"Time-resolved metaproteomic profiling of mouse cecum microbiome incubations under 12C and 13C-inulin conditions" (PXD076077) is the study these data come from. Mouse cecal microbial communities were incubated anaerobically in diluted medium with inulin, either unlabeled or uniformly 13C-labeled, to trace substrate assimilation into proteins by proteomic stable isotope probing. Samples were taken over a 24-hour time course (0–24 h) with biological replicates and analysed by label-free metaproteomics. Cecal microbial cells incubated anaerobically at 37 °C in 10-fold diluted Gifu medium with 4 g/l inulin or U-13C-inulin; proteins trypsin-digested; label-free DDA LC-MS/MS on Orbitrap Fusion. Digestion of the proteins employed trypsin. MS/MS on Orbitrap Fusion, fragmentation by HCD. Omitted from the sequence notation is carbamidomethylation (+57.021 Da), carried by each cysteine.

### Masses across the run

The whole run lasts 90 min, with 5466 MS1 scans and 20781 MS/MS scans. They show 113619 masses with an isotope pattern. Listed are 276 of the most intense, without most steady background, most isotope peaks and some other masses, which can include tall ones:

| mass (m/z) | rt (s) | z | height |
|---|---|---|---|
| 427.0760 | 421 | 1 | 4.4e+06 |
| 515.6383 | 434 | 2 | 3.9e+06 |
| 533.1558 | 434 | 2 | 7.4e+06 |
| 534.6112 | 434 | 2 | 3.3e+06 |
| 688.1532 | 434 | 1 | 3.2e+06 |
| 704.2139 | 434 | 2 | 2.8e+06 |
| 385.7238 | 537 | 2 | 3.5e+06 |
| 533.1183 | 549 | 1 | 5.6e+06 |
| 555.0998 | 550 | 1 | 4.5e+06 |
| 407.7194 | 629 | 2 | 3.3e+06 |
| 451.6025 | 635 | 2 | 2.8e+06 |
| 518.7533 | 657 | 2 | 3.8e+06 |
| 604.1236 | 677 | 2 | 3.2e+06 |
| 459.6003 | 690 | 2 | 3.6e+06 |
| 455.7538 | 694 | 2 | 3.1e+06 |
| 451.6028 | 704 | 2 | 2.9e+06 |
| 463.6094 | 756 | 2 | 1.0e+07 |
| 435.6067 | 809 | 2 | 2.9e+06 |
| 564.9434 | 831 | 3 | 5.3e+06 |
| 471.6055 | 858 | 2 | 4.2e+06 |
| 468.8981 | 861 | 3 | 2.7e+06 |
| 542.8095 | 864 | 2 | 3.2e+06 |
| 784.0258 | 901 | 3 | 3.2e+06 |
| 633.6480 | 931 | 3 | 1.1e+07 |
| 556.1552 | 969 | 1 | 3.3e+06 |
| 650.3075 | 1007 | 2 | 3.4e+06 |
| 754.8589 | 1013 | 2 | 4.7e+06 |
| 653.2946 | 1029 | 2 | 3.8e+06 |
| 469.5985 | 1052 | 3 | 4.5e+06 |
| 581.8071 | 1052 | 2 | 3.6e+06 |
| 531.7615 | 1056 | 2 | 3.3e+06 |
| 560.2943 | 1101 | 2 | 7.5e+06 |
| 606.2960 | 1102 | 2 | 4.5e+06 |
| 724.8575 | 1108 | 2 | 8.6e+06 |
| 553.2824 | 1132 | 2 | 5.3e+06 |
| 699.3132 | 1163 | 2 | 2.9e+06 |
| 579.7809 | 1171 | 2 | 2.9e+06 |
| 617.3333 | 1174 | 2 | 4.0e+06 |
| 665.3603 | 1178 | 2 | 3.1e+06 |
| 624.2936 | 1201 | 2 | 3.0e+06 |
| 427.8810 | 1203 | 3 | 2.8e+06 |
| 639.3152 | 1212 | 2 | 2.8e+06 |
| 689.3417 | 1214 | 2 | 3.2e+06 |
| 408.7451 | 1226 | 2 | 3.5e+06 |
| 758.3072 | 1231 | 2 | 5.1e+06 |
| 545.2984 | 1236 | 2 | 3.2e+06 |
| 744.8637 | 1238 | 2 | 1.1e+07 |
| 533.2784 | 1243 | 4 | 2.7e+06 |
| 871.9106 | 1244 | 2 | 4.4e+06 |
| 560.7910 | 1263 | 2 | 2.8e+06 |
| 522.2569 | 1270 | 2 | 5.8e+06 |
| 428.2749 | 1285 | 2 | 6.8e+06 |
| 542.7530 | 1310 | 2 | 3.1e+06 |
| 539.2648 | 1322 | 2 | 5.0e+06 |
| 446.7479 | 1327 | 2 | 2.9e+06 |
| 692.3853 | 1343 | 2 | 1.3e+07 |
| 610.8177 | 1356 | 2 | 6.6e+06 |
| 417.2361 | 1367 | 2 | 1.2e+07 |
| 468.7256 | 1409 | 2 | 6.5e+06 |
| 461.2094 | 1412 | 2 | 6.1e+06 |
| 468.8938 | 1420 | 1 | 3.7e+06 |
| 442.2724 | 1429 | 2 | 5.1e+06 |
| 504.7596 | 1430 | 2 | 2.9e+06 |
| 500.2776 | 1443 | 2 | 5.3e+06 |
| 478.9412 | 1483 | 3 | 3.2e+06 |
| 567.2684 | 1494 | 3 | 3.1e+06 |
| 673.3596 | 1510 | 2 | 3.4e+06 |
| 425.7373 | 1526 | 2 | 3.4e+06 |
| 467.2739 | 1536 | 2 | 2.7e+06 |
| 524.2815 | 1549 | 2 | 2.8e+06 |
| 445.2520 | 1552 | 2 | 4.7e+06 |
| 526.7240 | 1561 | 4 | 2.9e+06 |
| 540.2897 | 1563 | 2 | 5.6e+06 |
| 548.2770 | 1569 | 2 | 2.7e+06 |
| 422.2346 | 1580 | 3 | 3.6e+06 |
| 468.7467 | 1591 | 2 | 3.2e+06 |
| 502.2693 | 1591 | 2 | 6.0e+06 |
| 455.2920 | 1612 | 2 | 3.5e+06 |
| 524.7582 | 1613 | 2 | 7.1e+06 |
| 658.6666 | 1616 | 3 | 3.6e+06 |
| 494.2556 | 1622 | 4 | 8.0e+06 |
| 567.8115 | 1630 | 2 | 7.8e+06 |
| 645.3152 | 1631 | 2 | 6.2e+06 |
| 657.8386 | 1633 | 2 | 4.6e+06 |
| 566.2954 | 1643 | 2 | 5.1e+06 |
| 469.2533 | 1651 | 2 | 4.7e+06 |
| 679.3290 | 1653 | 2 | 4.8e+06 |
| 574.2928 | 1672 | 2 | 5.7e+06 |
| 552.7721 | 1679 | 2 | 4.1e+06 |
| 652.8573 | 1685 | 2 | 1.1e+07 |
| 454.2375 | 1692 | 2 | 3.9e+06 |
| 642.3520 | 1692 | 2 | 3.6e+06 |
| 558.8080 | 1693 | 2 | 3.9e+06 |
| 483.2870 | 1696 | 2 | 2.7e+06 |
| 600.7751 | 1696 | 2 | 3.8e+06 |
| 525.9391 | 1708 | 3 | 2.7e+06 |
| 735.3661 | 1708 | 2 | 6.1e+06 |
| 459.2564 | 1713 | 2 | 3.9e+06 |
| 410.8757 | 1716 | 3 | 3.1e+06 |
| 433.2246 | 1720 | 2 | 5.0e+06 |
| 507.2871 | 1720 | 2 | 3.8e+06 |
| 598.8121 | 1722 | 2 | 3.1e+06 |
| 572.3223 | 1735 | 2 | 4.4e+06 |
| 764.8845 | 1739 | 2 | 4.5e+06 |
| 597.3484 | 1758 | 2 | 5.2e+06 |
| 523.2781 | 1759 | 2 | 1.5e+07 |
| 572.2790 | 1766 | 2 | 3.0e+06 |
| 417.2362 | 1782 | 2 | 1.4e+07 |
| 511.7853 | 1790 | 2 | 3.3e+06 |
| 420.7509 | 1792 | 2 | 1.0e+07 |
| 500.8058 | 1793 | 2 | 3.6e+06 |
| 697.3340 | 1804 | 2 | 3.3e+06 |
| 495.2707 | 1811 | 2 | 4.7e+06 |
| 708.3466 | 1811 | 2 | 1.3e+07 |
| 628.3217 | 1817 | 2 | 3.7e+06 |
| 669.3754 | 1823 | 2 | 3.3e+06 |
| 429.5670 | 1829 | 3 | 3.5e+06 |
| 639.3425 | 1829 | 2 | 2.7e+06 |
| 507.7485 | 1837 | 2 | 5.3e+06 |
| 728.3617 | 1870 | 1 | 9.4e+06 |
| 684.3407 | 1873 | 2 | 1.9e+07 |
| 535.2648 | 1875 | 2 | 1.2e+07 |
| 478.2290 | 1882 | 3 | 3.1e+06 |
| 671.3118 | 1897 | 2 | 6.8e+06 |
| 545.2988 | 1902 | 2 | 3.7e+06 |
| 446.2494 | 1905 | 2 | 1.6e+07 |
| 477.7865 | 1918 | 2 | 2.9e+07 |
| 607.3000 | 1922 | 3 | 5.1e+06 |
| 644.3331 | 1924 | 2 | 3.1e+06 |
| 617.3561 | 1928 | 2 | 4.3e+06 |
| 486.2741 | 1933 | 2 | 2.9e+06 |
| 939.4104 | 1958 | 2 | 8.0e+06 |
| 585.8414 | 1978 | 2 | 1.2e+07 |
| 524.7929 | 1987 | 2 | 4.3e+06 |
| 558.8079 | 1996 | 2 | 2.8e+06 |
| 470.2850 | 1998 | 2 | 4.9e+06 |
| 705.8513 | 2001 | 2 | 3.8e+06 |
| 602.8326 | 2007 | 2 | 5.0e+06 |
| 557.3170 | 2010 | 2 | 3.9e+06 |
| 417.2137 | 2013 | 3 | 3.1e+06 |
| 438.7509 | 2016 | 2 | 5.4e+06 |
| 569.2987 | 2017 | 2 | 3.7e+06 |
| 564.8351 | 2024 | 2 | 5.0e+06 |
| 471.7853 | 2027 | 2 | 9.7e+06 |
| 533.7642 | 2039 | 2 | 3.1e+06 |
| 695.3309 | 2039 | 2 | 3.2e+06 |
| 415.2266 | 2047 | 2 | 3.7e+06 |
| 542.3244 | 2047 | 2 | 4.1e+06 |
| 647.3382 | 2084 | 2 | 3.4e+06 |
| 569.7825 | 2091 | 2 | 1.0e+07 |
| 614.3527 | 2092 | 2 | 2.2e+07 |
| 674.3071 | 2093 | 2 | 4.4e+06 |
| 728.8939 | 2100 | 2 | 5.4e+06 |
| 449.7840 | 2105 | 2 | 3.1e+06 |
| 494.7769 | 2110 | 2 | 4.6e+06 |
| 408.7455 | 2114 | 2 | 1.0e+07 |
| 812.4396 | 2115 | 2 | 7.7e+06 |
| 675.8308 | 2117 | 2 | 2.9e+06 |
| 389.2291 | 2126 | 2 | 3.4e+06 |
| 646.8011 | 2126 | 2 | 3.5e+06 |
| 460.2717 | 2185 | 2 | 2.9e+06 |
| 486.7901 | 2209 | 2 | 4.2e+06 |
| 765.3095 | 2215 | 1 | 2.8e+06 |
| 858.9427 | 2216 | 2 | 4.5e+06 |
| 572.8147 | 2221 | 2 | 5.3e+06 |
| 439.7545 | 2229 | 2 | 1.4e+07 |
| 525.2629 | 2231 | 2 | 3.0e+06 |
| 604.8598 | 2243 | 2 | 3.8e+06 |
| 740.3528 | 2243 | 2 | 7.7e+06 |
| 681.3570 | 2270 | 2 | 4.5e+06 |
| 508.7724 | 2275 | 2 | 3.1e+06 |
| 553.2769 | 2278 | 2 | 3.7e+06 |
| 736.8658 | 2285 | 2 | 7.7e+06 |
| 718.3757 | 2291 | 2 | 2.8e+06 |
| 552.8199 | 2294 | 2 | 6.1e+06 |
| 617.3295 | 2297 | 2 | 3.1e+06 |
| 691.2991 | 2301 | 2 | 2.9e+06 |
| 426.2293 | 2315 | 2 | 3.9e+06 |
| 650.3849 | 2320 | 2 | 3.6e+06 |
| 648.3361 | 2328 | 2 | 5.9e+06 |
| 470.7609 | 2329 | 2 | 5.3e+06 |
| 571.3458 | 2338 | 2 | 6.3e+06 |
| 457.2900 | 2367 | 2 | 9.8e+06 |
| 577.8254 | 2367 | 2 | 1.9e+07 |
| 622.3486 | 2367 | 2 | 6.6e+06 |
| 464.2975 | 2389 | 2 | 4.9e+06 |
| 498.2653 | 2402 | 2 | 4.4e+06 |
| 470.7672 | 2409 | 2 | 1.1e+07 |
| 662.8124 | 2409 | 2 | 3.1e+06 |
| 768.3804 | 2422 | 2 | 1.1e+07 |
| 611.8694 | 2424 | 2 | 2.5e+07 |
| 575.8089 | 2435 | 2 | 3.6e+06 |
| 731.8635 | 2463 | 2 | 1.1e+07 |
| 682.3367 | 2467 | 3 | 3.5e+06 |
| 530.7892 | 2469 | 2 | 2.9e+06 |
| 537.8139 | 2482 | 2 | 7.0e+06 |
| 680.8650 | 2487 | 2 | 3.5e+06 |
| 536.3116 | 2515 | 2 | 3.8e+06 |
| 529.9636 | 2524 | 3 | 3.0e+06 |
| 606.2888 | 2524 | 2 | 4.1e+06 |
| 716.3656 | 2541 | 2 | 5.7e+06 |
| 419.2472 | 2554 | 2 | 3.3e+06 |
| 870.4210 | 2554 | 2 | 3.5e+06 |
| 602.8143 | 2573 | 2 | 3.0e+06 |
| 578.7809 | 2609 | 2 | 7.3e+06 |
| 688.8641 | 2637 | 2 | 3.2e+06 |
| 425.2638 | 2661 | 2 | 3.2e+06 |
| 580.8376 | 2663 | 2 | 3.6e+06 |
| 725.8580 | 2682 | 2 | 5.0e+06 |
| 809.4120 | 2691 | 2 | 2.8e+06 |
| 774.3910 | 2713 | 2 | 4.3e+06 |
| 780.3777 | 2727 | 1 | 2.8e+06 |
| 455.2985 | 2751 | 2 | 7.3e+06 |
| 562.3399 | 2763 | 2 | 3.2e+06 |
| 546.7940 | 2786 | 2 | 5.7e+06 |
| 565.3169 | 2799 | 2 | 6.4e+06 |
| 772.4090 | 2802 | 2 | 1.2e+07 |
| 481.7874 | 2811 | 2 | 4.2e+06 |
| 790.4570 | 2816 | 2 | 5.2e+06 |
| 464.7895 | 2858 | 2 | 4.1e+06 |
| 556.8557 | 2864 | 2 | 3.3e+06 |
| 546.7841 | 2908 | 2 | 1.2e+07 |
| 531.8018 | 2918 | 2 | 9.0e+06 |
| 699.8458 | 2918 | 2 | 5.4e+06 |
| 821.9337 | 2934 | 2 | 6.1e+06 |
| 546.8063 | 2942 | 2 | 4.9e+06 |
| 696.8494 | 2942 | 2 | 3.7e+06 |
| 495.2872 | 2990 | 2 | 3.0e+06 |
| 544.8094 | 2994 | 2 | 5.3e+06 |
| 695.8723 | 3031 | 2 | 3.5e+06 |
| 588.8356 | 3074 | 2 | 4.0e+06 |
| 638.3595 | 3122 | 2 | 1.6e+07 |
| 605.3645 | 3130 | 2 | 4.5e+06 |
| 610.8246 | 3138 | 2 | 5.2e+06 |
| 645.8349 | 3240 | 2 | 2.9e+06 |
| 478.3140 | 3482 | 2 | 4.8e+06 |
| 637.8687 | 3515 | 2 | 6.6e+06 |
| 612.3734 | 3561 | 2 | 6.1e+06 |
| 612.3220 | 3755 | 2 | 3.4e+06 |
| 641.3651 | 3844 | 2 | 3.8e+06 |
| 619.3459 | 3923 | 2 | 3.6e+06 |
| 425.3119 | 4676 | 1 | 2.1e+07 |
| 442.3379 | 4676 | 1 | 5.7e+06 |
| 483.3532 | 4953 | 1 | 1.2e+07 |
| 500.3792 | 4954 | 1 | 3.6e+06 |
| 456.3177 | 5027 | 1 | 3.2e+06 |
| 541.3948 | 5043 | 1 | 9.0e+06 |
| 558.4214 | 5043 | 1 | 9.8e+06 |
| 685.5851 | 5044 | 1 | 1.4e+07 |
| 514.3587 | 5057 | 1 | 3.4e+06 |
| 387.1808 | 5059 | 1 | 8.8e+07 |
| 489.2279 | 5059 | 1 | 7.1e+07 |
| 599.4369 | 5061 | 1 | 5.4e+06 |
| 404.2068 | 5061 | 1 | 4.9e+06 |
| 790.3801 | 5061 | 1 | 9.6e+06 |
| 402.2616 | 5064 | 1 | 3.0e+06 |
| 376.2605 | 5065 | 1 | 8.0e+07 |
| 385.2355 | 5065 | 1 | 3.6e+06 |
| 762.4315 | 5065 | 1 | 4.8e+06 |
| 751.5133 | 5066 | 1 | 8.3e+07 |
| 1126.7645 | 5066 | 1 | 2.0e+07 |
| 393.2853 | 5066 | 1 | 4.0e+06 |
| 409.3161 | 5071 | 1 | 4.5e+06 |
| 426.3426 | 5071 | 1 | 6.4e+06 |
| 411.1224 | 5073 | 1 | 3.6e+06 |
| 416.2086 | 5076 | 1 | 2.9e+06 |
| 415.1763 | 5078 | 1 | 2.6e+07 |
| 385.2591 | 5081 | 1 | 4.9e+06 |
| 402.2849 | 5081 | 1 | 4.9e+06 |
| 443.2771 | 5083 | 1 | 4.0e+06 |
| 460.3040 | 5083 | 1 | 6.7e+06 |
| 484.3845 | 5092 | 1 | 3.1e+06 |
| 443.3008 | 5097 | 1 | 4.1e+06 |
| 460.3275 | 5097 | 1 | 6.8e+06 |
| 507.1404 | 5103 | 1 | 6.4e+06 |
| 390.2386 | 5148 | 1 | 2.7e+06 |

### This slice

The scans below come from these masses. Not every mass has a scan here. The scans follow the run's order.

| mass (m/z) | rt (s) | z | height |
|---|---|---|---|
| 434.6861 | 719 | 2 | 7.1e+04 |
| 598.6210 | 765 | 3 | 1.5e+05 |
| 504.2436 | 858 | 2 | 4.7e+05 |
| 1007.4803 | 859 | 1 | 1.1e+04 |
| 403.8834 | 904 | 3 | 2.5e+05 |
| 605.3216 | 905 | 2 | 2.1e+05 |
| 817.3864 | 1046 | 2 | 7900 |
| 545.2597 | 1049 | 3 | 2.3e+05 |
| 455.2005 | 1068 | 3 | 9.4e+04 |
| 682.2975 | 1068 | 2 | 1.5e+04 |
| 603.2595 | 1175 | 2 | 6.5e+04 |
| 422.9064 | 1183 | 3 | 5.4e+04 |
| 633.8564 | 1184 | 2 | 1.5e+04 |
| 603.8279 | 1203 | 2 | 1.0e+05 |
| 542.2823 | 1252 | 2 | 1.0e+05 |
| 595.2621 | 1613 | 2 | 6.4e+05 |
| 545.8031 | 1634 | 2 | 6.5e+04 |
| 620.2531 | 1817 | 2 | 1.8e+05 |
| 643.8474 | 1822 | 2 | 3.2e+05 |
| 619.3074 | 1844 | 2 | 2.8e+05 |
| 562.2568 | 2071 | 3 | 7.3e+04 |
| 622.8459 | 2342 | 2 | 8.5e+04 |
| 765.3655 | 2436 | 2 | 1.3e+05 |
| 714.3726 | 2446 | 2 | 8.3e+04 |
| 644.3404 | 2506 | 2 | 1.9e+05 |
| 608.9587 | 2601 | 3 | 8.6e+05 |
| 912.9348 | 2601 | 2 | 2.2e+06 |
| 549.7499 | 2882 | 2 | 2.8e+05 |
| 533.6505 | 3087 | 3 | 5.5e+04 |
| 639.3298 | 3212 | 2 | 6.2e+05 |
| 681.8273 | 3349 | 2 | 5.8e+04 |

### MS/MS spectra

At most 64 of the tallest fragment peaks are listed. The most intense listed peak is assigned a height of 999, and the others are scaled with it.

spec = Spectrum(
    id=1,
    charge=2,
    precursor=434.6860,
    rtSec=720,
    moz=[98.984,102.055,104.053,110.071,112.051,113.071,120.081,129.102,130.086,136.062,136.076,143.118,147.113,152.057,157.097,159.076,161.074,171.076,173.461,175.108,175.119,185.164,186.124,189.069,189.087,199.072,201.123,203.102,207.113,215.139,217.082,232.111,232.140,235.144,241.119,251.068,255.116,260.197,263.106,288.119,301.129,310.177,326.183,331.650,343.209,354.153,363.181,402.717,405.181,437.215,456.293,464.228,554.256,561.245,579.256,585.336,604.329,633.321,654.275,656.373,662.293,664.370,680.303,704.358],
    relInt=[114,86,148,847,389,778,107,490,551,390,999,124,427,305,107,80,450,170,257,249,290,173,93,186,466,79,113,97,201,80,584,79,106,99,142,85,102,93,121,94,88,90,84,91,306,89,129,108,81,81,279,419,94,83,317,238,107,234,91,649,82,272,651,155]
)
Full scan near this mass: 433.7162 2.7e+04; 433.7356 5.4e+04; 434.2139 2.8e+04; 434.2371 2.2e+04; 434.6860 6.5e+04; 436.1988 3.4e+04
Fragment matches:
175.12: y1 +R
232.14: y2 +G
363.18: y3 +M
464.23: y4 +T
579.26: y5 +D
680.30: y6 +T
189.07: b2 +GM
561.25: y5-H2O
662.29: y6-H2O
331.65: y6-H2O²⁺
161.07: a2
104.05: immonium M
Peptide: GMTDTMGR [99%]

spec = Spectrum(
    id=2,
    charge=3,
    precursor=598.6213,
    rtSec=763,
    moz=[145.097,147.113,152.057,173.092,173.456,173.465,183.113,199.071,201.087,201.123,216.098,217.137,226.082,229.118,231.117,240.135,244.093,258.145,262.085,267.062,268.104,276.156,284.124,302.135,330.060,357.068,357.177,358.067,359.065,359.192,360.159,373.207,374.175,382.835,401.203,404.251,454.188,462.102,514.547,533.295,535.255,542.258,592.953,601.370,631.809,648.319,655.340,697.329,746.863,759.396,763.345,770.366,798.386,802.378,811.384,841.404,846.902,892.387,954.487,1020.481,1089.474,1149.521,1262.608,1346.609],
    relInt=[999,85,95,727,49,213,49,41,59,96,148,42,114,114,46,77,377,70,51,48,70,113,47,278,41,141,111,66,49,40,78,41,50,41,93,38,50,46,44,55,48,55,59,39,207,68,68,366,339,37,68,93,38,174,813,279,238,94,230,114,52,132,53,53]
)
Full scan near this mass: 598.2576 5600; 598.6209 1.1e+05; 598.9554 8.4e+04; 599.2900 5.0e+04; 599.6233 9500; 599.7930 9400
Fragment matches:
147.11: y1 +K
276.16: y2 +E
404.25: y3 +K
533.30: y4 +E
648.32: y5 +D
763.35: y6 +D
892.39: y7 +E
1020.48: y8 +K
1262.61: y10 +VE[Methyl]
631.81: y10²⁺
697.33: y11²⁺ +M
746.86: y12²⁺ +V
811.38: y13²⁺ +E
846.90: y14²⁺ +A
173.09: b2 +TA
302.14: b3 +E
401.20: b4 +V
258.15: y2-H2O
802.38: y13-H2O²⁺
284.12: b3-H2O
145.10: a2
373.21: a4
201.09: int AE
201.12: int EV-CO
229.12: int EV
231.12: int VM
360.16: int EVM
374.18: int MVE[Methyl]
Peptide: TAEVMVE[Methyl]KEDDEKEK [55%]

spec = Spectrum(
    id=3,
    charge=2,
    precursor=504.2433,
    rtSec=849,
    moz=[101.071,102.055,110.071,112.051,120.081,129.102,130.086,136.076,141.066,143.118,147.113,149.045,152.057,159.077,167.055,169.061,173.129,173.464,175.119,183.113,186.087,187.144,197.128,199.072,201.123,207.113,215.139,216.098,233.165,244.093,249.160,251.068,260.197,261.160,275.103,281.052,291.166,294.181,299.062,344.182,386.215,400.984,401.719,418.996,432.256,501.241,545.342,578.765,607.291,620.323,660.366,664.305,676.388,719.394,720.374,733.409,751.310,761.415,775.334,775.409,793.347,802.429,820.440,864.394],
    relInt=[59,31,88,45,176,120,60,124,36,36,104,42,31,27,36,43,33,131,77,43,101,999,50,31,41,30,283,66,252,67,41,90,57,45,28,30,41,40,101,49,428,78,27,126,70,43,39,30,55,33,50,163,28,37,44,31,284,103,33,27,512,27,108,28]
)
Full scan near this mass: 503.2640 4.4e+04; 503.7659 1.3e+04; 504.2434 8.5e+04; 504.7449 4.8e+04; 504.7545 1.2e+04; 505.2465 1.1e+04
Fragment matches:
175.12: y1 +R
386.22: y3 +PN
501.24: y4 +D
664.31: y5 +Y
793.35: y6 +E
215.14: b2 +TI
344.18: b3 +E
775.33: y6-H2O
197.13: b2-H2O
187.14: a2
102.06: immonium E
136.08: immonium Y
Peptide: TIEYDPNR [95%]

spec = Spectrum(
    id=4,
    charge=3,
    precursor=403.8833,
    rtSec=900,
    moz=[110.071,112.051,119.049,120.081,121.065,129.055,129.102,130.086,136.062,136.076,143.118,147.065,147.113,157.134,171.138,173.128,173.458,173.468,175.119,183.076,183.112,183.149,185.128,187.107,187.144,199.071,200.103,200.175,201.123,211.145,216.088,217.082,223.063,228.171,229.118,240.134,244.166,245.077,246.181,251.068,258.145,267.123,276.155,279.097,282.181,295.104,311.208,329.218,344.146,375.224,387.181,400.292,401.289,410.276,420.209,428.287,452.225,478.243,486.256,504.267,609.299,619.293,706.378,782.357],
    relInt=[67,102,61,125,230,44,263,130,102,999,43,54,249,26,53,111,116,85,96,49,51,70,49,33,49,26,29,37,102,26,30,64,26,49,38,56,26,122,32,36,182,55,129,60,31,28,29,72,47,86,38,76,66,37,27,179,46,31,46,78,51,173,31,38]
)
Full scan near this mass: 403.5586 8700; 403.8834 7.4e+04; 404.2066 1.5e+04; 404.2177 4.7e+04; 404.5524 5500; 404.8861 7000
Fragment matches:
147.11: y1 +K
276.16: y2 +E
375.22: y3 +V
504.27: y4 +E
619.29: y5 +D
782.36: y6 +Y
228.17: b2 +KV
329.22: b3 +T
428.29: b4 +V
706.38: b6 +YD
129.10: y1-H2O
130.09: y1-NH3
258.15: y2-H2O
486.26: y4-H2O
211.15: b2-NH3
311.21: b3-H2O
410.28: b4-H2O
200.18: a2
400.29: a4
173.13: int VT-CO
183.11: int VT-H2O
201.12: int VT
217.08: int DE-CO
229.12: int EV
245.08: int DE
279.10: int YD
344.15: int DEV
136.08: immonium Y
Peptide: KVTVYDEVEK [99%]

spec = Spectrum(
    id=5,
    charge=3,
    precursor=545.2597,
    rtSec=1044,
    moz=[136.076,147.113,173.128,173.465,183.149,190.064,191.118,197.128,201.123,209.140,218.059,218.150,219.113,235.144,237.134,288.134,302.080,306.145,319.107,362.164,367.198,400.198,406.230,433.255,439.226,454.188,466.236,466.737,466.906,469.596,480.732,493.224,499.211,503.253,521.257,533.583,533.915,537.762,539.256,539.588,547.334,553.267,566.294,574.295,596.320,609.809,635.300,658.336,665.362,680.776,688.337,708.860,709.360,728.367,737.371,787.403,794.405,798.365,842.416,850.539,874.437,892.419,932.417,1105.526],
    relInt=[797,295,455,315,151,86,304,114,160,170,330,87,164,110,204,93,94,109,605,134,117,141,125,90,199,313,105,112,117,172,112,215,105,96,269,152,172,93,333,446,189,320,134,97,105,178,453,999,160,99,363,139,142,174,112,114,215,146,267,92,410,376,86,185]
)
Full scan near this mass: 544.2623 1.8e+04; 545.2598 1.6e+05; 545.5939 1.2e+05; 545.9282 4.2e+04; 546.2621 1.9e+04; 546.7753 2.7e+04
Fragment matches:
147.11: y1 +K
367.20: y3 +GY
566.29: y5 +AQ
665.36: y6 +V
794.41: y7 +E
466.24: y8²⁺ +H
1105.53: y10 +SS
553.27: y10²⁺
609.81: y11²⁺ +L
658.34: y12²⁺ +P
439.23: y12³⁺
708.86: y13²⁺ +T
737.37: y14²⁺ +G
218.06: b2 +CG
319.11: b3 +T
728.37: y14-H2O²⁺
190.06: a2
539.26: prec-H2O³⁺
539.59: prec-NH3³⁺
173.13: int LS-CO
201.12: int LS
136.08: immonium Y
466.74: y8²⁺+i
709.36: y13²⁺+i
Peptide: CGTPLSSHEVAQGYK [99%]

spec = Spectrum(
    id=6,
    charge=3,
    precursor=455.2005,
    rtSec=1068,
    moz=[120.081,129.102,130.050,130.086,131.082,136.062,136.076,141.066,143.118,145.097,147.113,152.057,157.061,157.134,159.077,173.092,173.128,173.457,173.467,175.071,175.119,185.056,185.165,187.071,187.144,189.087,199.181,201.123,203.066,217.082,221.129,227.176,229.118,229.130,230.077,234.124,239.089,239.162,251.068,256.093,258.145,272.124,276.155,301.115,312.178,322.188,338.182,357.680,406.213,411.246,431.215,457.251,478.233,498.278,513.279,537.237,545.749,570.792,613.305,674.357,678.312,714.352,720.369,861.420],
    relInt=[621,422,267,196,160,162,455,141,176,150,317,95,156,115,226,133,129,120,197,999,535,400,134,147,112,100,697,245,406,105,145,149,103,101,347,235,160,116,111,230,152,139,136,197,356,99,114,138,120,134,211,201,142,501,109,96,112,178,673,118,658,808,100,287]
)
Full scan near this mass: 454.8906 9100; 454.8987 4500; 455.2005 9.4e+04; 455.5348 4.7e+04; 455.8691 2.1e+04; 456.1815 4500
Fragment matches:
175.12: y1 +R
312.18: y2 +H
411.25: y3 +V
498.28: y4 +S
613.31: y5 +D
714.35: y6 +T
357.68: y6²⁺
861.42: y7 +F
431.22: y7²⁺
545.75: y9²⁺ +DN
203.07: b2 +DS
537.24: y9-NH3²⁺
185.06: b2-H2O
256.09: b3-H2O
175.07: a2
131.08: int SA-CO
141.07: int SA-H2O
159.08: int SA
187.07: int AD
189.09: int TD-CO
217.08: int TD
230.08: int DN
301.12: int ADN
120.08: immonium F
Peptide: DSADNFTDSVHR [99%]

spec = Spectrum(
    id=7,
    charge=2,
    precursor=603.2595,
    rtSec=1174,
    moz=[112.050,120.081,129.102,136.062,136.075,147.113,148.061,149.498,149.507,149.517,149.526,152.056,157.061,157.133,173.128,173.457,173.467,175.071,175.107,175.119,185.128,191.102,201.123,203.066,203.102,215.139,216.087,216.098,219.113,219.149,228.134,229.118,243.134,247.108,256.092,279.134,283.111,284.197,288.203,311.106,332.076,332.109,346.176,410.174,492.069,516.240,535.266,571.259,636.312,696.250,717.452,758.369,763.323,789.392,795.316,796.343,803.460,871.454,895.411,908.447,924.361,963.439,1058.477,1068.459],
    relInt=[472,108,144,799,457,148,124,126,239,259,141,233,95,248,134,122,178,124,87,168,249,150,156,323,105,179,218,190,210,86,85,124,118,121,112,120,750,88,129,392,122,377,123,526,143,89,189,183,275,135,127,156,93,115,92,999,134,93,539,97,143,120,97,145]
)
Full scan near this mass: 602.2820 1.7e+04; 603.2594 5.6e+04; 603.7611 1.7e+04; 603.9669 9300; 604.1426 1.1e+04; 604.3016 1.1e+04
Fragment matches:
175.12: y1 +R
288.20: y2 +L
535.27: y4 +SC
636.31: y5 +T
796.34: y6 +C
895.41: y7 +V
1058.48: y8 +Y
311.11: b2 +M[Oxidation]Y
410.17: b3 +V
247.11: b2-CH4SO
346.18: b3-CH4SO
283.11: a2
571.26: prec-CH4SO²⁺
136.08: immonium Y
Peptide: M[Oxidation]YVCTSCLR [99%]

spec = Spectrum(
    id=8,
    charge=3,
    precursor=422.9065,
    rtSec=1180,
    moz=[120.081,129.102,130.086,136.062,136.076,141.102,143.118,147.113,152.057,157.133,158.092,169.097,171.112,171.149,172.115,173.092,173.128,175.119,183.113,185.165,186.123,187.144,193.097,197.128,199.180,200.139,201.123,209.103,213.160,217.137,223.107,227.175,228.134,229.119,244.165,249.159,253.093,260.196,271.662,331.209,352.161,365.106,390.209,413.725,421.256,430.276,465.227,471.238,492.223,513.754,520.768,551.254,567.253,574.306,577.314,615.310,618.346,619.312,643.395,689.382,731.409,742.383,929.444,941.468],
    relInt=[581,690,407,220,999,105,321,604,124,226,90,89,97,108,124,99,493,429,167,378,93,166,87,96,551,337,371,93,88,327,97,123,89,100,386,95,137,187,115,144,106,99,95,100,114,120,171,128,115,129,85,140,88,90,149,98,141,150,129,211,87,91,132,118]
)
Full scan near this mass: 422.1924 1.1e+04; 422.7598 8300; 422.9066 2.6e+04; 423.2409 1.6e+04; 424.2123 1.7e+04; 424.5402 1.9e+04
Fragment matches:
147.11: y1 +K
260.20: y2 +I
618.35: y5 +EQT
689.38: y6 +A
413.73: y7²⁺ +H
941.47: y8 +D
471.24: y8²⁺
520.77: y9²⁺ +V
577.31: y10²⁺ +L
227.18: b2 +IL
129.10: y1-H2O
130.09: y1-NH3
199.18: a2
352.16: int VDH
Peptide: ILVDHAEQTIK [99%]

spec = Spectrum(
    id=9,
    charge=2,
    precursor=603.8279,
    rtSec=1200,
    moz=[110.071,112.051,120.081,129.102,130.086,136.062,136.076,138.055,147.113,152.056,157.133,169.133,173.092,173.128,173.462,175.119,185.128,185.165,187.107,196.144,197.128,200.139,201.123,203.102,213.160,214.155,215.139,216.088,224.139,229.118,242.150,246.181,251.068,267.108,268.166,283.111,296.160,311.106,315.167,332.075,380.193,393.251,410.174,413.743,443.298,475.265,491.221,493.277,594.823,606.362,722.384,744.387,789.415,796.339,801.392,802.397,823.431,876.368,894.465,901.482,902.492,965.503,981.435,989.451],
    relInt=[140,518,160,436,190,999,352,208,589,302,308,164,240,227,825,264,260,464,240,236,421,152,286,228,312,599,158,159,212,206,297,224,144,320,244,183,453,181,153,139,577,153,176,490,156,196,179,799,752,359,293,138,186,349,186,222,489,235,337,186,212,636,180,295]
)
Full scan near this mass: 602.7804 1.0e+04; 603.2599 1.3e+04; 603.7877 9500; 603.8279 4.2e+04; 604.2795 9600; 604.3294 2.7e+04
Fragment matches:
147.11: y1 +K
246.18: y2 +V
393.25: y3 +F
722.38: y6 +NSQ
823.43: y7 +T
894.47: y8 +A
965.50: y9 +A
242.15: b2 +QL
129.10: y1-H2O
130.09: y1-NH3
224.14: b2-H2O
296.16: b3-NH3
214.16: a2
594.82: prec-H2O²⁺
120.08: immonium F
Peptide: QLAATNSQFVK [99%]

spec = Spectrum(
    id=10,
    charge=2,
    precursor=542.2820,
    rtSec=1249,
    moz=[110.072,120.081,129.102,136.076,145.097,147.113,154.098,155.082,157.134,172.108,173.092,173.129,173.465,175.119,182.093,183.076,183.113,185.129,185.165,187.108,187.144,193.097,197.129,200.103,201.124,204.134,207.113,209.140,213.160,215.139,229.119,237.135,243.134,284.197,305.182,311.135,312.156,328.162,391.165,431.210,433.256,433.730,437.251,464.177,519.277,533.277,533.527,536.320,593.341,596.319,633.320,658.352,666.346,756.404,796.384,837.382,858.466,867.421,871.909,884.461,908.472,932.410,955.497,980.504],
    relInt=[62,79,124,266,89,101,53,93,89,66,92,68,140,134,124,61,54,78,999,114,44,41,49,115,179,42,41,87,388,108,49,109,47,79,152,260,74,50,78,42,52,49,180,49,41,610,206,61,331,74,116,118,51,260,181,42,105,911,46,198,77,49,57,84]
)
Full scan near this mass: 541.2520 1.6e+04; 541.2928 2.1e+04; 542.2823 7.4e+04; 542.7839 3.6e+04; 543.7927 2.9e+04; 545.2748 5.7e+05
Fragment matches:
175.12: y1 +R
437.25: y3 +YV
536.32: y4 +V
593.34: y5 +G
756.40: y6 +Y
884.46: y7 +Q
955.50: y8 +A
200.10: b2 +QA
328.16: b3 +Q
182.09: b2-H2O
183.08: b2-NH3
311.14: b3-NH3
172.11: a2
533.28: prec-H2O²⁺
136.08: immonium Y
Peptide: QAQYGVYVR [99%]

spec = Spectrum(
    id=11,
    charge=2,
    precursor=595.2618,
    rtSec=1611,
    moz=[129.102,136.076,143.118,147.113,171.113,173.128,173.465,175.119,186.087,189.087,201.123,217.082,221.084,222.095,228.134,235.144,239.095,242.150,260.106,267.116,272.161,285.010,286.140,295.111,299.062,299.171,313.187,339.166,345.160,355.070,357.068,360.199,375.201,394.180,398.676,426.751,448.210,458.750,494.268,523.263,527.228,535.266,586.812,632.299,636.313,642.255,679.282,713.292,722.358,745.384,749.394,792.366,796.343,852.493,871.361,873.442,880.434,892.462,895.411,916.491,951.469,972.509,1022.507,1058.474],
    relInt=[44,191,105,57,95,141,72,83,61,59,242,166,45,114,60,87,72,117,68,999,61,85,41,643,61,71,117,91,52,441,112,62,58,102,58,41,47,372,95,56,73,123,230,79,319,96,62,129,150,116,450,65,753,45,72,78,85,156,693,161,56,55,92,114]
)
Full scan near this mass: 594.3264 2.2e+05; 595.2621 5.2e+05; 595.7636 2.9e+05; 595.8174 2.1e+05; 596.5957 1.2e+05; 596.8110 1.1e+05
Against scan 7, this peptide measures about 16.00 Da lighter. Recurring here: scan 7's y1, y4, y5, y6, y7 and y8. Moved by the same mass: that scan's b2 to 295.11, b3 to 394.18.
Fragment matches:
175.12: y1 +R
535.27: y4 +SCL
636.31: y5 +T
796.34: y6 +C
398.68: y6²⁺
895.41: y7 +V
448.21: y7²⁺
1058.47: y8 +Y
295.11: b2 +MY
394.18: b3 +V
267.12: a2
189.09: int TS
260.11: int VC
136.08: immonium Y
Peptide: MYVCTSCLR [99%]
Another precursor seems to contribute: QGIGLQAYGQR/2 at m/z 595.82, with b2 186.09, b3 299.17, y3 360.20, y4 523.26, y6 722.36, y8 892.46

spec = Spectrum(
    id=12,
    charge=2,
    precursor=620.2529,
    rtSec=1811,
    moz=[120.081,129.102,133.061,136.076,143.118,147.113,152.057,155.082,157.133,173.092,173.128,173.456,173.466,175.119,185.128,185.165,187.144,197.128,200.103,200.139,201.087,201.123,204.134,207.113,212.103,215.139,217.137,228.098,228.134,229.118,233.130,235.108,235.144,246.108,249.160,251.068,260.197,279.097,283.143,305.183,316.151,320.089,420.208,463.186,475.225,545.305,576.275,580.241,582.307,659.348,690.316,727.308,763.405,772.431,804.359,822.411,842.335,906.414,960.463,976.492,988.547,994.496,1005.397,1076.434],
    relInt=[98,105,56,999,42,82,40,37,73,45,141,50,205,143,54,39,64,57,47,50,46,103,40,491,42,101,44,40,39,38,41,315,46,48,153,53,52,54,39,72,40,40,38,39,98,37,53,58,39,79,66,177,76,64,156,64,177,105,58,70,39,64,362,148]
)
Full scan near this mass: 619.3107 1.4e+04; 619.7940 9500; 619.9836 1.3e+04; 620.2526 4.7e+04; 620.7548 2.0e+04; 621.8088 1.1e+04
Fragment matches:
147.11: y1 +K
204.13: y2 +G
305.18: y3 +T
420.21: y4 +D
580.24: y5 +C
727.31: y6 +F
842.34: y7 +D
1005.40: y8 +Y
1076.43: y9 +A
235.11: b2 +YA
129.10: y1-H2O
207.11: a2
279.10: int YD
120.08: immonium F
136.08: immonium Y
Peptide: YAYDFCDTGK [99%]

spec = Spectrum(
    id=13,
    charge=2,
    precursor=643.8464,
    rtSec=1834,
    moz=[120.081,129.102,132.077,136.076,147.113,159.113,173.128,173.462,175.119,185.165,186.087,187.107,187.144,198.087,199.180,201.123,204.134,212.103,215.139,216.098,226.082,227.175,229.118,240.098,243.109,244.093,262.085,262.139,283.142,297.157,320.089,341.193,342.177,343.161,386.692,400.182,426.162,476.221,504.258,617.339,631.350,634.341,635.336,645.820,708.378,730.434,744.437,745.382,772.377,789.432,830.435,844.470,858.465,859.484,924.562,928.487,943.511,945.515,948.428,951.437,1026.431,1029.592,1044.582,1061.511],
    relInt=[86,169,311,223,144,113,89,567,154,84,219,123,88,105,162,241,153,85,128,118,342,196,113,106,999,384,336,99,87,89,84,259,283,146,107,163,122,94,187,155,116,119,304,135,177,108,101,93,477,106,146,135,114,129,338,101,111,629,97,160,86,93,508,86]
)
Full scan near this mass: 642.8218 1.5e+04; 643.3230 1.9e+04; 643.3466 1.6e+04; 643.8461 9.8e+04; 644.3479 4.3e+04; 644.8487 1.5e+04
Fragment matches:
147.11: y1 +K
204.13: y2 +G
341.19: y3 +H
504.26: y4 +Y
617.34: y5 +L
844.47: y7 +NL
945.52: y8 +T
1044.58: y9 +V
243.11: b2 +NQ
342.18: b3 +V
129.10: y1-H2O
187.11: y2-NH3
226.08: b2-NH3
928.49: b8-H2O
635.34: prec-NH3²⁺
136.08: immonium Y
Peptide: NQVTNLLYHGK [99%]

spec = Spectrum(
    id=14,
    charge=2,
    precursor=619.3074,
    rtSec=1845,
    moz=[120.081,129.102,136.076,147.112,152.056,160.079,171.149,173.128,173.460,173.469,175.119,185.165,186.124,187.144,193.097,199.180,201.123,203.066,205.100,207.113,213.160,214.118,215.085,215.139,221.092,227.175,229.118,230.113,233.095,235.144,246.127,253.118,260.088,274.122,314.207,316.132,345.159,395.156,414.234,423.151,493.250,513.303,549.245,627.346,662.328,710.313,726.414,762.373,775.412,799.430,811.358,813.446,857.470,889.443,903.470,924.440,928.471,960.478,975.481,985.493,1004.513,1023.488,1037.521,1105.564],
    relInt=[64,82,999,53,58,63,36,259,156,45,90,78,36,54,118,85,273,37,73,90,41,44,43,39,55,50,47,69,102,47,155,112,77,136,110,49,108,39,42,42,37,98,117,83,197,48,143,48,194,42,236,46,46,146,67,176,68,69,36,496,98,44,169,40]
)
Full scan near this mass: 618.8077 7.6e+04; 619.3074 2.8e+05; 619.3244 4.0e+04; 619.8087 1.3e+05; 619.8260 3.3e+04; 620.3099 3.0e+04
Fragment matches:
253.12: y2 +YA
186.12: b2 +KG
414.23: b4 +DI
513.30: b5 +V
627.35: b6 +N
726.41: b7 +V
813.45: b8 +S
928.47: b9 +D
985.49: b10 +G
493.25: b10²⁺
260.09: int SDG
423.15: int SDGY
136.08: immonium Y
Peptide: KGDIVNVSDGYA [99%]

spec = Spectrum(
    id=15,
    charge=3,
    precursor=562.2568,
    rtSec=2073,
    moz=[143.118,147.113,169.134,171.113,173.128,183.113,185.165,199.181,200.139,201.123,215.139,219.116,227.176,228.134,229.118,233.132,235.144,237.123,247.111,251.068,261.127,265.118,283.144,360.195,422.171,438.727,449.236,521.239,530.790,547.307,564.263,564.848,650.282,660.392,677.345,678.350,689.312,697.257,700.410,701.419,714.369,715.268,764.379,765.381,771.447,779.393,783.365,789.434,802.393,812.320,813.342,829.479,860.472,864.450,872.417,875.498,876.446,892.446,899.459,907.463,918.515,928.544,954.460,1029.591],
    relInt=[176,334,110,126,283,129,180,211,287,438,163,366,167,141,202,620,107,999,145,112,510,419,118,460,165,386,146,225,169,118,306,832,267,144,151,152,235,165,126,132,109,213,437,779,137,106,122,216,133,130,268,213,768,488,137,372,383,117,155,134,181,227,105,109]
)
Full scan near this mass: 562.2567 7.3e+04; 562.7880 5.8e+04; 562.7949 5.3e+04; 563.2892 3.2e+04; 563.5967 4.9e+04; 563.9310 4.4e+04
Fragment matches:
147.11: y1 +K
422.17: y3 +CD
521.24: y4 +V
650.28: y5 +E
813.34: y6 +Y
229.12: b2 +DL
872.42: b8
783.37: b7-H2O
201.12: a2
Peptide: DLKPEMSAYEVCDK [90%]

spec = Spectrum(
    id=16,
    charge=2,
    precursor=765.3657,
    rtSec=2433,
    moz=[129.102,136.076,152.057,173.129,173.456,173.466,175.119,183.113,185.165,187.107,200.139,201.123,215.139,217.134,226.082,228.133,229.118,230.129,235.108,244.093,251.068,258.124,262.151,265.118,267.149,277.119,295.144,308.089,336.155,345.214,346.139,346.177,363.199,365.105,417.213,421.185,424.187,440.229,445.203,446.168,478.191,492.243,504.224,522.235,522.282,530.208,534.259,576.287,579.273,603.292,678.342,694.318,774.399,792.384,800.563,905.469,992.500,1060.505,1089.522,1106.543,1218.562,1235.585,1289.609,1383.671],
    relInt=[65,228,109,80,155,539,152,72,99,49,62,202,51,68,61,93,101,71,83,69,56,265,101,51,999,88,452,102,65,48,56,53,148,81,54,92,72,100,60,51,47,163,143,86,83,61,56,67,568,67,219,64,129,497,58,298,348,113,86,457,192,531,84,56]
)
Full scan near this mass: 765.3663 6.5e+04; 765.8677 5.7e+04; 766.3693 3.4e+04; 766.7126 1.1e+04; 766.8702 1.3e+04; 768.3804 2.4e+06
Fragment matches:
175.12: y1 +R
262.15: y2 +S
363.20: y3 +T
492.24: y4 +E
579.27: y5 +S
678.34: y6 +V
792.38: y7 +N
905.47: y8 +L
992.50: y9 +S
1106.54: y10 +N
1235.59: y11 +E
295.14: b2 +FF
424.19: b3 +E
1089.52: y10-NH3
1218.56: y11-NH3
267.15: a2
173.13: int SL-CO
183.11: int SL-H2O
187.11: int VS
200.14: int LN-CO
201.12: int SL
226.08: int EN-H2O
228.13: int LN
244.09: int EN
277.12: int FE
478.19: int FENS
Peptide: FFENSLNVSETSR [99%]

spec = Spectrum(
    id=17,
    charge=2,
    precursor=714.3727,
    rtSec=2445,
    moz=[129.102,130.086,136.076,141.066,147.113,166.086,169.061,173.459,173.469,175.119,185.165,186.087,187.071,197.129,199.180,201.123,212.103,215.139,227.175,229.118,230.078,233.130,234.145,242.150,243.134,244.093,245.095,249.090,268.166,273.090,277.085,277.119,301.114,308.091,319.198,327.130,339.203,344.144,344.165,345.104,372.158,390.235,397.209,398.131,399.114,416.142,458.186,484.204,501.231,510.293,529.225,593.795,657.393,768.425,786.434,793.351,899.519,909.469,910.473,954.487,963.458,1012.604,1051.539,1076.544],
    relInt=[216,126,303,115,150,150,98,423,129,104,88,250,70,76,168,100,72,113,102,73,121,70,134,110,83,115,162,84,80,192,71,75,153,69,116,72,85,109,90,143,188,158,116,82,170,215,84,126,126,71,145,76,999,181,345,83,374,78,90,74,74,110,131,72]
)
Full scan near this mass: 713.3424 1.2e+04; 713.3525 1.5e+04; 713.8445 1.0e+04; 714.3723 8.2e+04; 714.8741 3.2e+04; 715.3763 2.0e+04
Fragment matches:
147.11: y1 +K
319.20: y3 +AT
390.24: y4 +A
657.39: y7 +PGL
786.43: y8 +E
899.52: y9 +L
1012.60: y10 +L
186.09: b2 +AN
301.11: b3 +D
416.14: b4 +D
529.23: b5 +L
129.10: y1-H2O
130.09: y1-NH3
768.43: y8-H2O
169.06: b2-NH3
398.13: b4-H2O
399.11: b4-NH3
501.23: a5
242.15: int GLA
268.17: int PGL
339.20: int PGLA
344.14: int DDL
345.10: int NDD
397.21: int LEPG
458.19: int NDDL
Peptide: ANDDLLEPGLAATK [99%]

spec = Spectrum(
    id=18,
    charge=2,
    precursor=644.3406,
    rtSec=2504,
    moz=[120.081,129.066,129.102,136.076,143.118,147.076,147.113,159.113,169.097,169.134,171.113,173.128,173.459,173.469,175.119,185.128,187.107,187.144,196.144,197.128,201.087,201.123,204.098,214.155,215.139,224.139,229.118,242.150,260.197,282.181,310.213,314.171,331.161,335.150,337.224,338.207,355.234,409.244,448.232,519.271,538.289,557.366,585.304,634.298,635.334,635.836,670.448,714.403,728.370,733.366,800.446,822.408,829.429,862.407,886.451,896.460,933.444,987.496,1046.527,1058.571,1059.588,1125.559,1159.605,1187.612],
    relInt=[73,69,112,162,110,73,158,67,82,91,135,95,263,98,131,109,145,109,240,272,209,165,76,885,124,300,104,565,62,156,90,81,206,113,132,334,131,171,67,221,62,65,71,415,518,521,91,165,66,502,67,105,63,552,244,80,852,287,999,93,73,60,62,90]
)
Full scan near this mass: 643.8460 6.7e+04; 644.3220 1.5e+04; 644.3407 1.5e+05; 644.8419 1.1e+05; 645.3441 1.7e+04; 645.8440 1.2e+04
Fragment matches:
175.12: y1 +R
335.15: y2 +C
448.23: y3 +I
519.27: y4 +A
634.30: y5 +D
733.37: y6 +V
862.41: y7 +E
933.44: y8 +A
1046.53: y9 +L
1159.61: y10 +I
242.15: b2 +QI
355.23: b3 +L
224.14: b2-H2O
337.22: b3-H2O
338.21: b3-NH3
409.24: b4-NH3
538.29: b5-NH3
214.16: a2
635.33: prec-H2O²⁺
185.13: int LA
201.09: int AE
201.12: int EV-CO
229.12: int EV
314.17: int LAE
635.84: prec-H2O²⁺+i
Peptide: QILAEVDAICR [99%]

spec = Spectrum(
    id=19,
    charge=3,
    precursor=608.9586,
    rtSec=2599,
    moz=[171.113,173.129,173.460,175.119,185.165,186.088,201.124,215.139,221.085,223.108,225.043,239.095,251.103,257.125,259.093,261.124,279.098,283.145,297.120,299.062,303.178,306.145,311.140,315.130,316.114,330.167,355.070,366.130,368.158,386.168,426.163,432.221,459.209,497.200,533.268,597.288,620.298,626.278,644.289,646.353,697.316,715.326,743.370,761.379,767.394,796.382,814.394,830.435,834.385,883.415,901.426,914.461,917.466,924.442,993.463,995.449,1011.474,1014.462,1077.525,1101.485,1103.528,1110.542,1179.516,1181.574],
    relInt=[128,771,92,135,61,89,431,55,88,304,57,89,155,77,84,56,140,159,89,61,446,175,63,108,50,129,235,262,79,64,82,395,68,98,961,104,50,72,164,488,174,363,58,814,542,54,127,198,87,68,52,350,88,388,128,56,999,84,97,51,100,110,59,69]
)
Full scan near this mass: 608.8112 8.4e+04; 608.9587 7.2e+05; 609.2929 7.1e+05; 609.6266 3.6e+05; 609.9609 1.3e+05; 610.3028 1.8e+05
Fragment matches:
175.12: y1 +R
303.18: y3 +GA
432.22: y4 +E
533.27: y5 +T
646.35: y6 +L
761.38: y7 +D
924.44: y8 +Y
201.12: b2 +SL
901.43: b9
1179.52: b11 +YD
743.37: y7-H2O
883.42: b9-H2O
173.13: a2
171.11: int AV
186.09: int GQ
215.14: int LT
251.10: int YD-CO
257.13: int GQA
279.10: int YD
297.12: int EGQ-H2O
315.13: int EGQ
330.17: int DLT
386.17: int EGQA
459.21: int DLTE
Peptide: SLDEGQAVTYDLTEGAR [98%]

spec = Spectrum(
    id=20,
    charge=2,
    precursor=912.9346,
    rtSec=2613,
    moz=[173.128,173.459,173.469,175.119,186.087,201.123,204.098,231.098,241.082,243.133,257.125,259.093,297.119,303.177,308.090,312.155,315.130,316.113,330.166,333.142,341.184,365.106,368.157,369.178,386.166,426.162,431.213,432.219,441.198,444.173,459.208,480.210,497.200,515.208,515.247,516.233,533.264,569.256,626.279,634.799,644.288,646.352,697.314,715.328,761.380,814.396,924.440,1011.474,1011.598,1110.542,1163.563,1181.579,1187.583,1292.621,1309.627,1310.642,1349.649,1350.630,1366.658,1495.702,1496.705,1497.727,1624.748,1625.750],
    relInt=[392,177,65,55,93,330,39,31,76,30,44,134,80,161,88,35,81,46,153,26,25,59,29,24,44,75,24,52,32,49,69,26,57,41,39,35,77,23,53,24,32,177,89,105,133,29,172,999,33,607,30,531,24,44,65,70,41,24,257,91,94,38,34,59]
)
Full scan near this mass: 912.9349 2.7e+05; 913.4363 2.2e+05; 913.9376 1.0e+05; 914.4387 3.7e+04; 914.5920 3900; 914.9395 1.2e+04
Fragment matches:
175.12: y1 +R
303.18: y3 +GA
432.22: y4 +E
533.26: y5 +T
646.35: y6 +L
761.38: y7 +D
924.44: y8 +Y
1495.70: y14
1624.75: y15 +E
201.12: b2 +SL
330.17: b3 +E
312.16: b3-H2O
173.13: a2
257.13: int GQA
459.21: int DLTE
1496.71: y14+i
1625.75: y15+i
Peptide: SLEDGQAVTYDLTEGAR [70%] / SLDEGQAVTYDLTEGAR [5%]
The order of two neighbouring residues is in doubt.

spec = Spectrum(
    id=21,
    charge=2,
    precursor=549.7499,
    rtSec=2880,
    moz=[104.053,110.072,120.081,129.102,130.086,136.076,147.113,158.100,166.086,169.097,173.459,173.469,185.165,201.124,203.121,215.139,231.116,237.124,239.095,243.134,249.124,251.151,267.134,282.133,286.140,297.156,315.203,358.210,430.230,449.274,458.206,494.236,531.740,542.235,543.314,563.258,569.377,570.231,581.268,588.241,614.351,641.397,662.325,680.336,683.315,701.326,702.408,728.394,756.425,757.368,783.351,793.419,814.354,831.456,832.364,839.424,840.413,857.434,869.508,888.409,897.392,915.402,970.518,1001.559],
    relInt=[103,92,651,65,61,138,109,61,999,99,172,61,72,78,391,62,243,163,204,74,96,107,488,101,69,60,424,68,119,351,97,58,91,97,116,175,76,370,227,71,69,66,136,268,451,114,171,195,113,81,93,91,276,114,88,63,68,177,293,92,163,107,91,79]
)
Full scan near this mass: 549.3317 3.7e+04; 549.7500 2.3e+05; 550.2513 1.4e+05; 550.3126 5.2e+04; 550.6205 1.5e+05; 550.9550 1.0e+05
Fragment matches:
166.09: y1 +F
267.13: y2 +T
588.24: b5
701.33: b6 +I
832.36: b7 +M
249.12: y2-H2O
570.23: b5-H2O
683.32: b6-H2O
814.35: b7-H2O
915.40: b8-H2O
458.21: b8-H2O²⁺
104.05: immonium M
110.07: immonium H
120.08: immonium F
136.08: immonium Y
Peptide: EGTYHIMTF [98%]

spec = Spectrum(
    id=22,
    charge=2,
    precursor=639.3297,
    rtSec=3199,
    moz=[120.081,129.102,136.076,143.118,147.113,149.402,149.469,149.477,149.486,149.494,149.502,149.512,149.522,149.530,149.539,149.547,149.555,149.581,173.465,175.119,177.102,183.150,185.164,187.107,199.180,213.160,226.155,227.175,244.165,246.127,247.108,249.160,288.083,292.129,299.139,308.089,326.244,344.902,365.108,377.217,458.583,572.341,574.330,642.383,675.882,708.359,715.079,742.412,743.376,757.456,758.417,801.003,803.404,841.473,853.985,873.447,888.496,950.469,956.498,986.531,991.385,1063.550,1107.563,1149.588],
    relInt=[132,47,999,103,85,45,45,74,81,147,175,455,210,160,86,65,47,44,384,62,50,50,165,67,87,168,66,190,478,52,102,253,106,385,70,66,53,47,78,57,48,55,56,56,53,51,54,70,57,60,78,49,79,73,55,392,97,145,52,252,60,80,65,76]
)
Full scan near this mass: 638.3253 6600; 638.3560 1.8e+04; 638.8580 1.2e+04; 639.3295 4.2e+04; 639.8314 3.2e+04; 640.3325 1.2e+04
Fragment matches:
147.11: y1 +K
244.17: y2 +P
572.34: y5 +NTL
758.42: y6 +W
873.45: y7 +D
986.53: y8 +I
1149.59: y9 +Y
292.13: b3 +GAY
129.10: y1-H2O
226.16: y2-H2O
136.08: immonium Y
Peptide: GAYIDWNTLPK [99%]

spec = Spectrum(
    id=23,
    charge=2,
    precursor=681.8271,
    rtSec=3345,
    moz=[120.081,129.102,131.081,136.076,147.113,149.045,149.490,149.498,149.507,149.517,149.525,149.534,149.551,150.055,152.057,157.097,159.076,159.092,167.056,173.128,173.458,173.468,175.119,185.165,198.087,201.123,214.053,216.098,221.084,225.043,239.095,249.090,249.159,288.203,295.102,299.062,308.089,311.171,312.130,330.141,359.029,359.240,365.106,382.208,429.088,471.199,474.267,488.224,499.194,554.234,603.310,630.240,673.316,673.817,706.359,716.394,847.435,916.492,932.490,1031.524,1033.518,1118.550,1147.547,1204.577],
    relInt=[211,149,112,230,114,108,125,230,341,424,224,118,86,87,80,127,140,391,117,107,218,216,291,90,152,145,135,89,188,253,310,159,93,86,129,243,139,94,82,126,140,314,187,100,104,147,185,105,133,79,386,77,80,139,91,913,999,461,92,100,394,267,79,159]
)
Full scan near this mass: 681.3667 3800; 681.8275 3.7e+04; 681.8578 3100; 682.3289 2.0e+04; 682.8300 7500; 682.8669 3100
Fragment matches:
175.12: y1 +R
288.20: y2 +I
359.24: y3 +A
474.27: y4 +D
603.31: y5 +E
716.39: y6 +L
847.44: y7 +M
1033.52: y8 +W
1147.55: y9 +N
1204.58: y10 +G
159.08: b2 +GT
216.10: b3 +G
330.14: b4 +N
198.09: b3-H2O
312.13: b4-H2O
499.19: b5-NH3
630.24: b6-NH3
131.08: a2
673.32: prec-NH3²⁺
159.09: immonium W
Peptide: GTGNWMLEDAIR [99%]

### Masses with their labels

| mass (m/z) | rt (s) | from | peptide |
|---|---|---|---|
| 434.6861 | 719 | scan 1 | GMTDTMGR |
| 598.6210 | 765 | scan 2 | TAEVMVE[Methyl]KEDDEKEK (uncertain) |
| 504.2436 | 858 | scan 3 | TIEYDPNR |
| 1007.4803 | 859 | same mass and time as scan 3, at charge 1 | TIEYDPNR |
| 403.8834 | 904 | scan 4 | KVTVYDEVEK |
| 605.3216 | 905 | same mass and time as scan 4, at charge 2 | KVTVYDEVEK |
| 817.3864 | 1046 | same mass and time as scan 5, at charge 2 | CGTPLSSHEVAQGYK |
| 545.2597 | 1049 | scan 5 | CGTPLSSHEVAQGYK |
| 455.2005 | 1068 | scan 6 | DSADNFTDSVHR |
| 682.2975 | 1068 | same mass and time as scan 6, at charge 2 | DSADNFTDSVHR |
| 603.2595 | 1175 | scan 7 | M[Oxidation]YVCTSCLR |
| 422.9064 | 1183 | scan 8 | ILVDHAEQTIK |
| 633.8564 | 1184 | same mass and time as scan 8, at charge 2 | ILVDHAEQTIK |
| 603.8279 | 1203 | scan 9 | QLAATNSQFVK |
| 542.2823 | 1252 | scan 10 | QAQYGVYVR |
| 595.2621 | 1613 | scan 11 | MYVCTSCLR |
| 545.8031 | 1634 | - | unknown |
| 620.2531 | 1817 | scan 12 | YAYDFCDTGK |
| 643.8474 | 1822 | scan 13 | NQVTNLLYHGK |
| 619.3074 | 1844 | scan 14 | KGDIVNVSDGYA |
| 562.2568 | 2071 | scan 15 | DLKPEMSAYEVCDK |
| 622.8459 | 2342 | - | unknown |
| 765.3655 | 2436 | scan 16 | FFENSLNVSETSR |
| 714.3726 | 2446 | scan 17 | ANDDLLEPGLAATK |
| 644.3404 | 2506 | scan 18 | QILAEVDAICR |
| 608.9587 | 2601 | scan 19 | SLDEGQAVTYDLTEGAR |
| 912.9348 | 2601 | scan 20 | SLEDGQAVTYDLTEGAR (uncertain) |
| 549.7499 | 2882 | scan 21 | EGTYHIMTF |
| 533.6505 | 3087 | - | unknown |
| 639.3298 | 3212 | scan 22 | GAYIDWNTLPK |
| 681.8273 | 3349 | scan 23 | GTGNWMLEDAIR |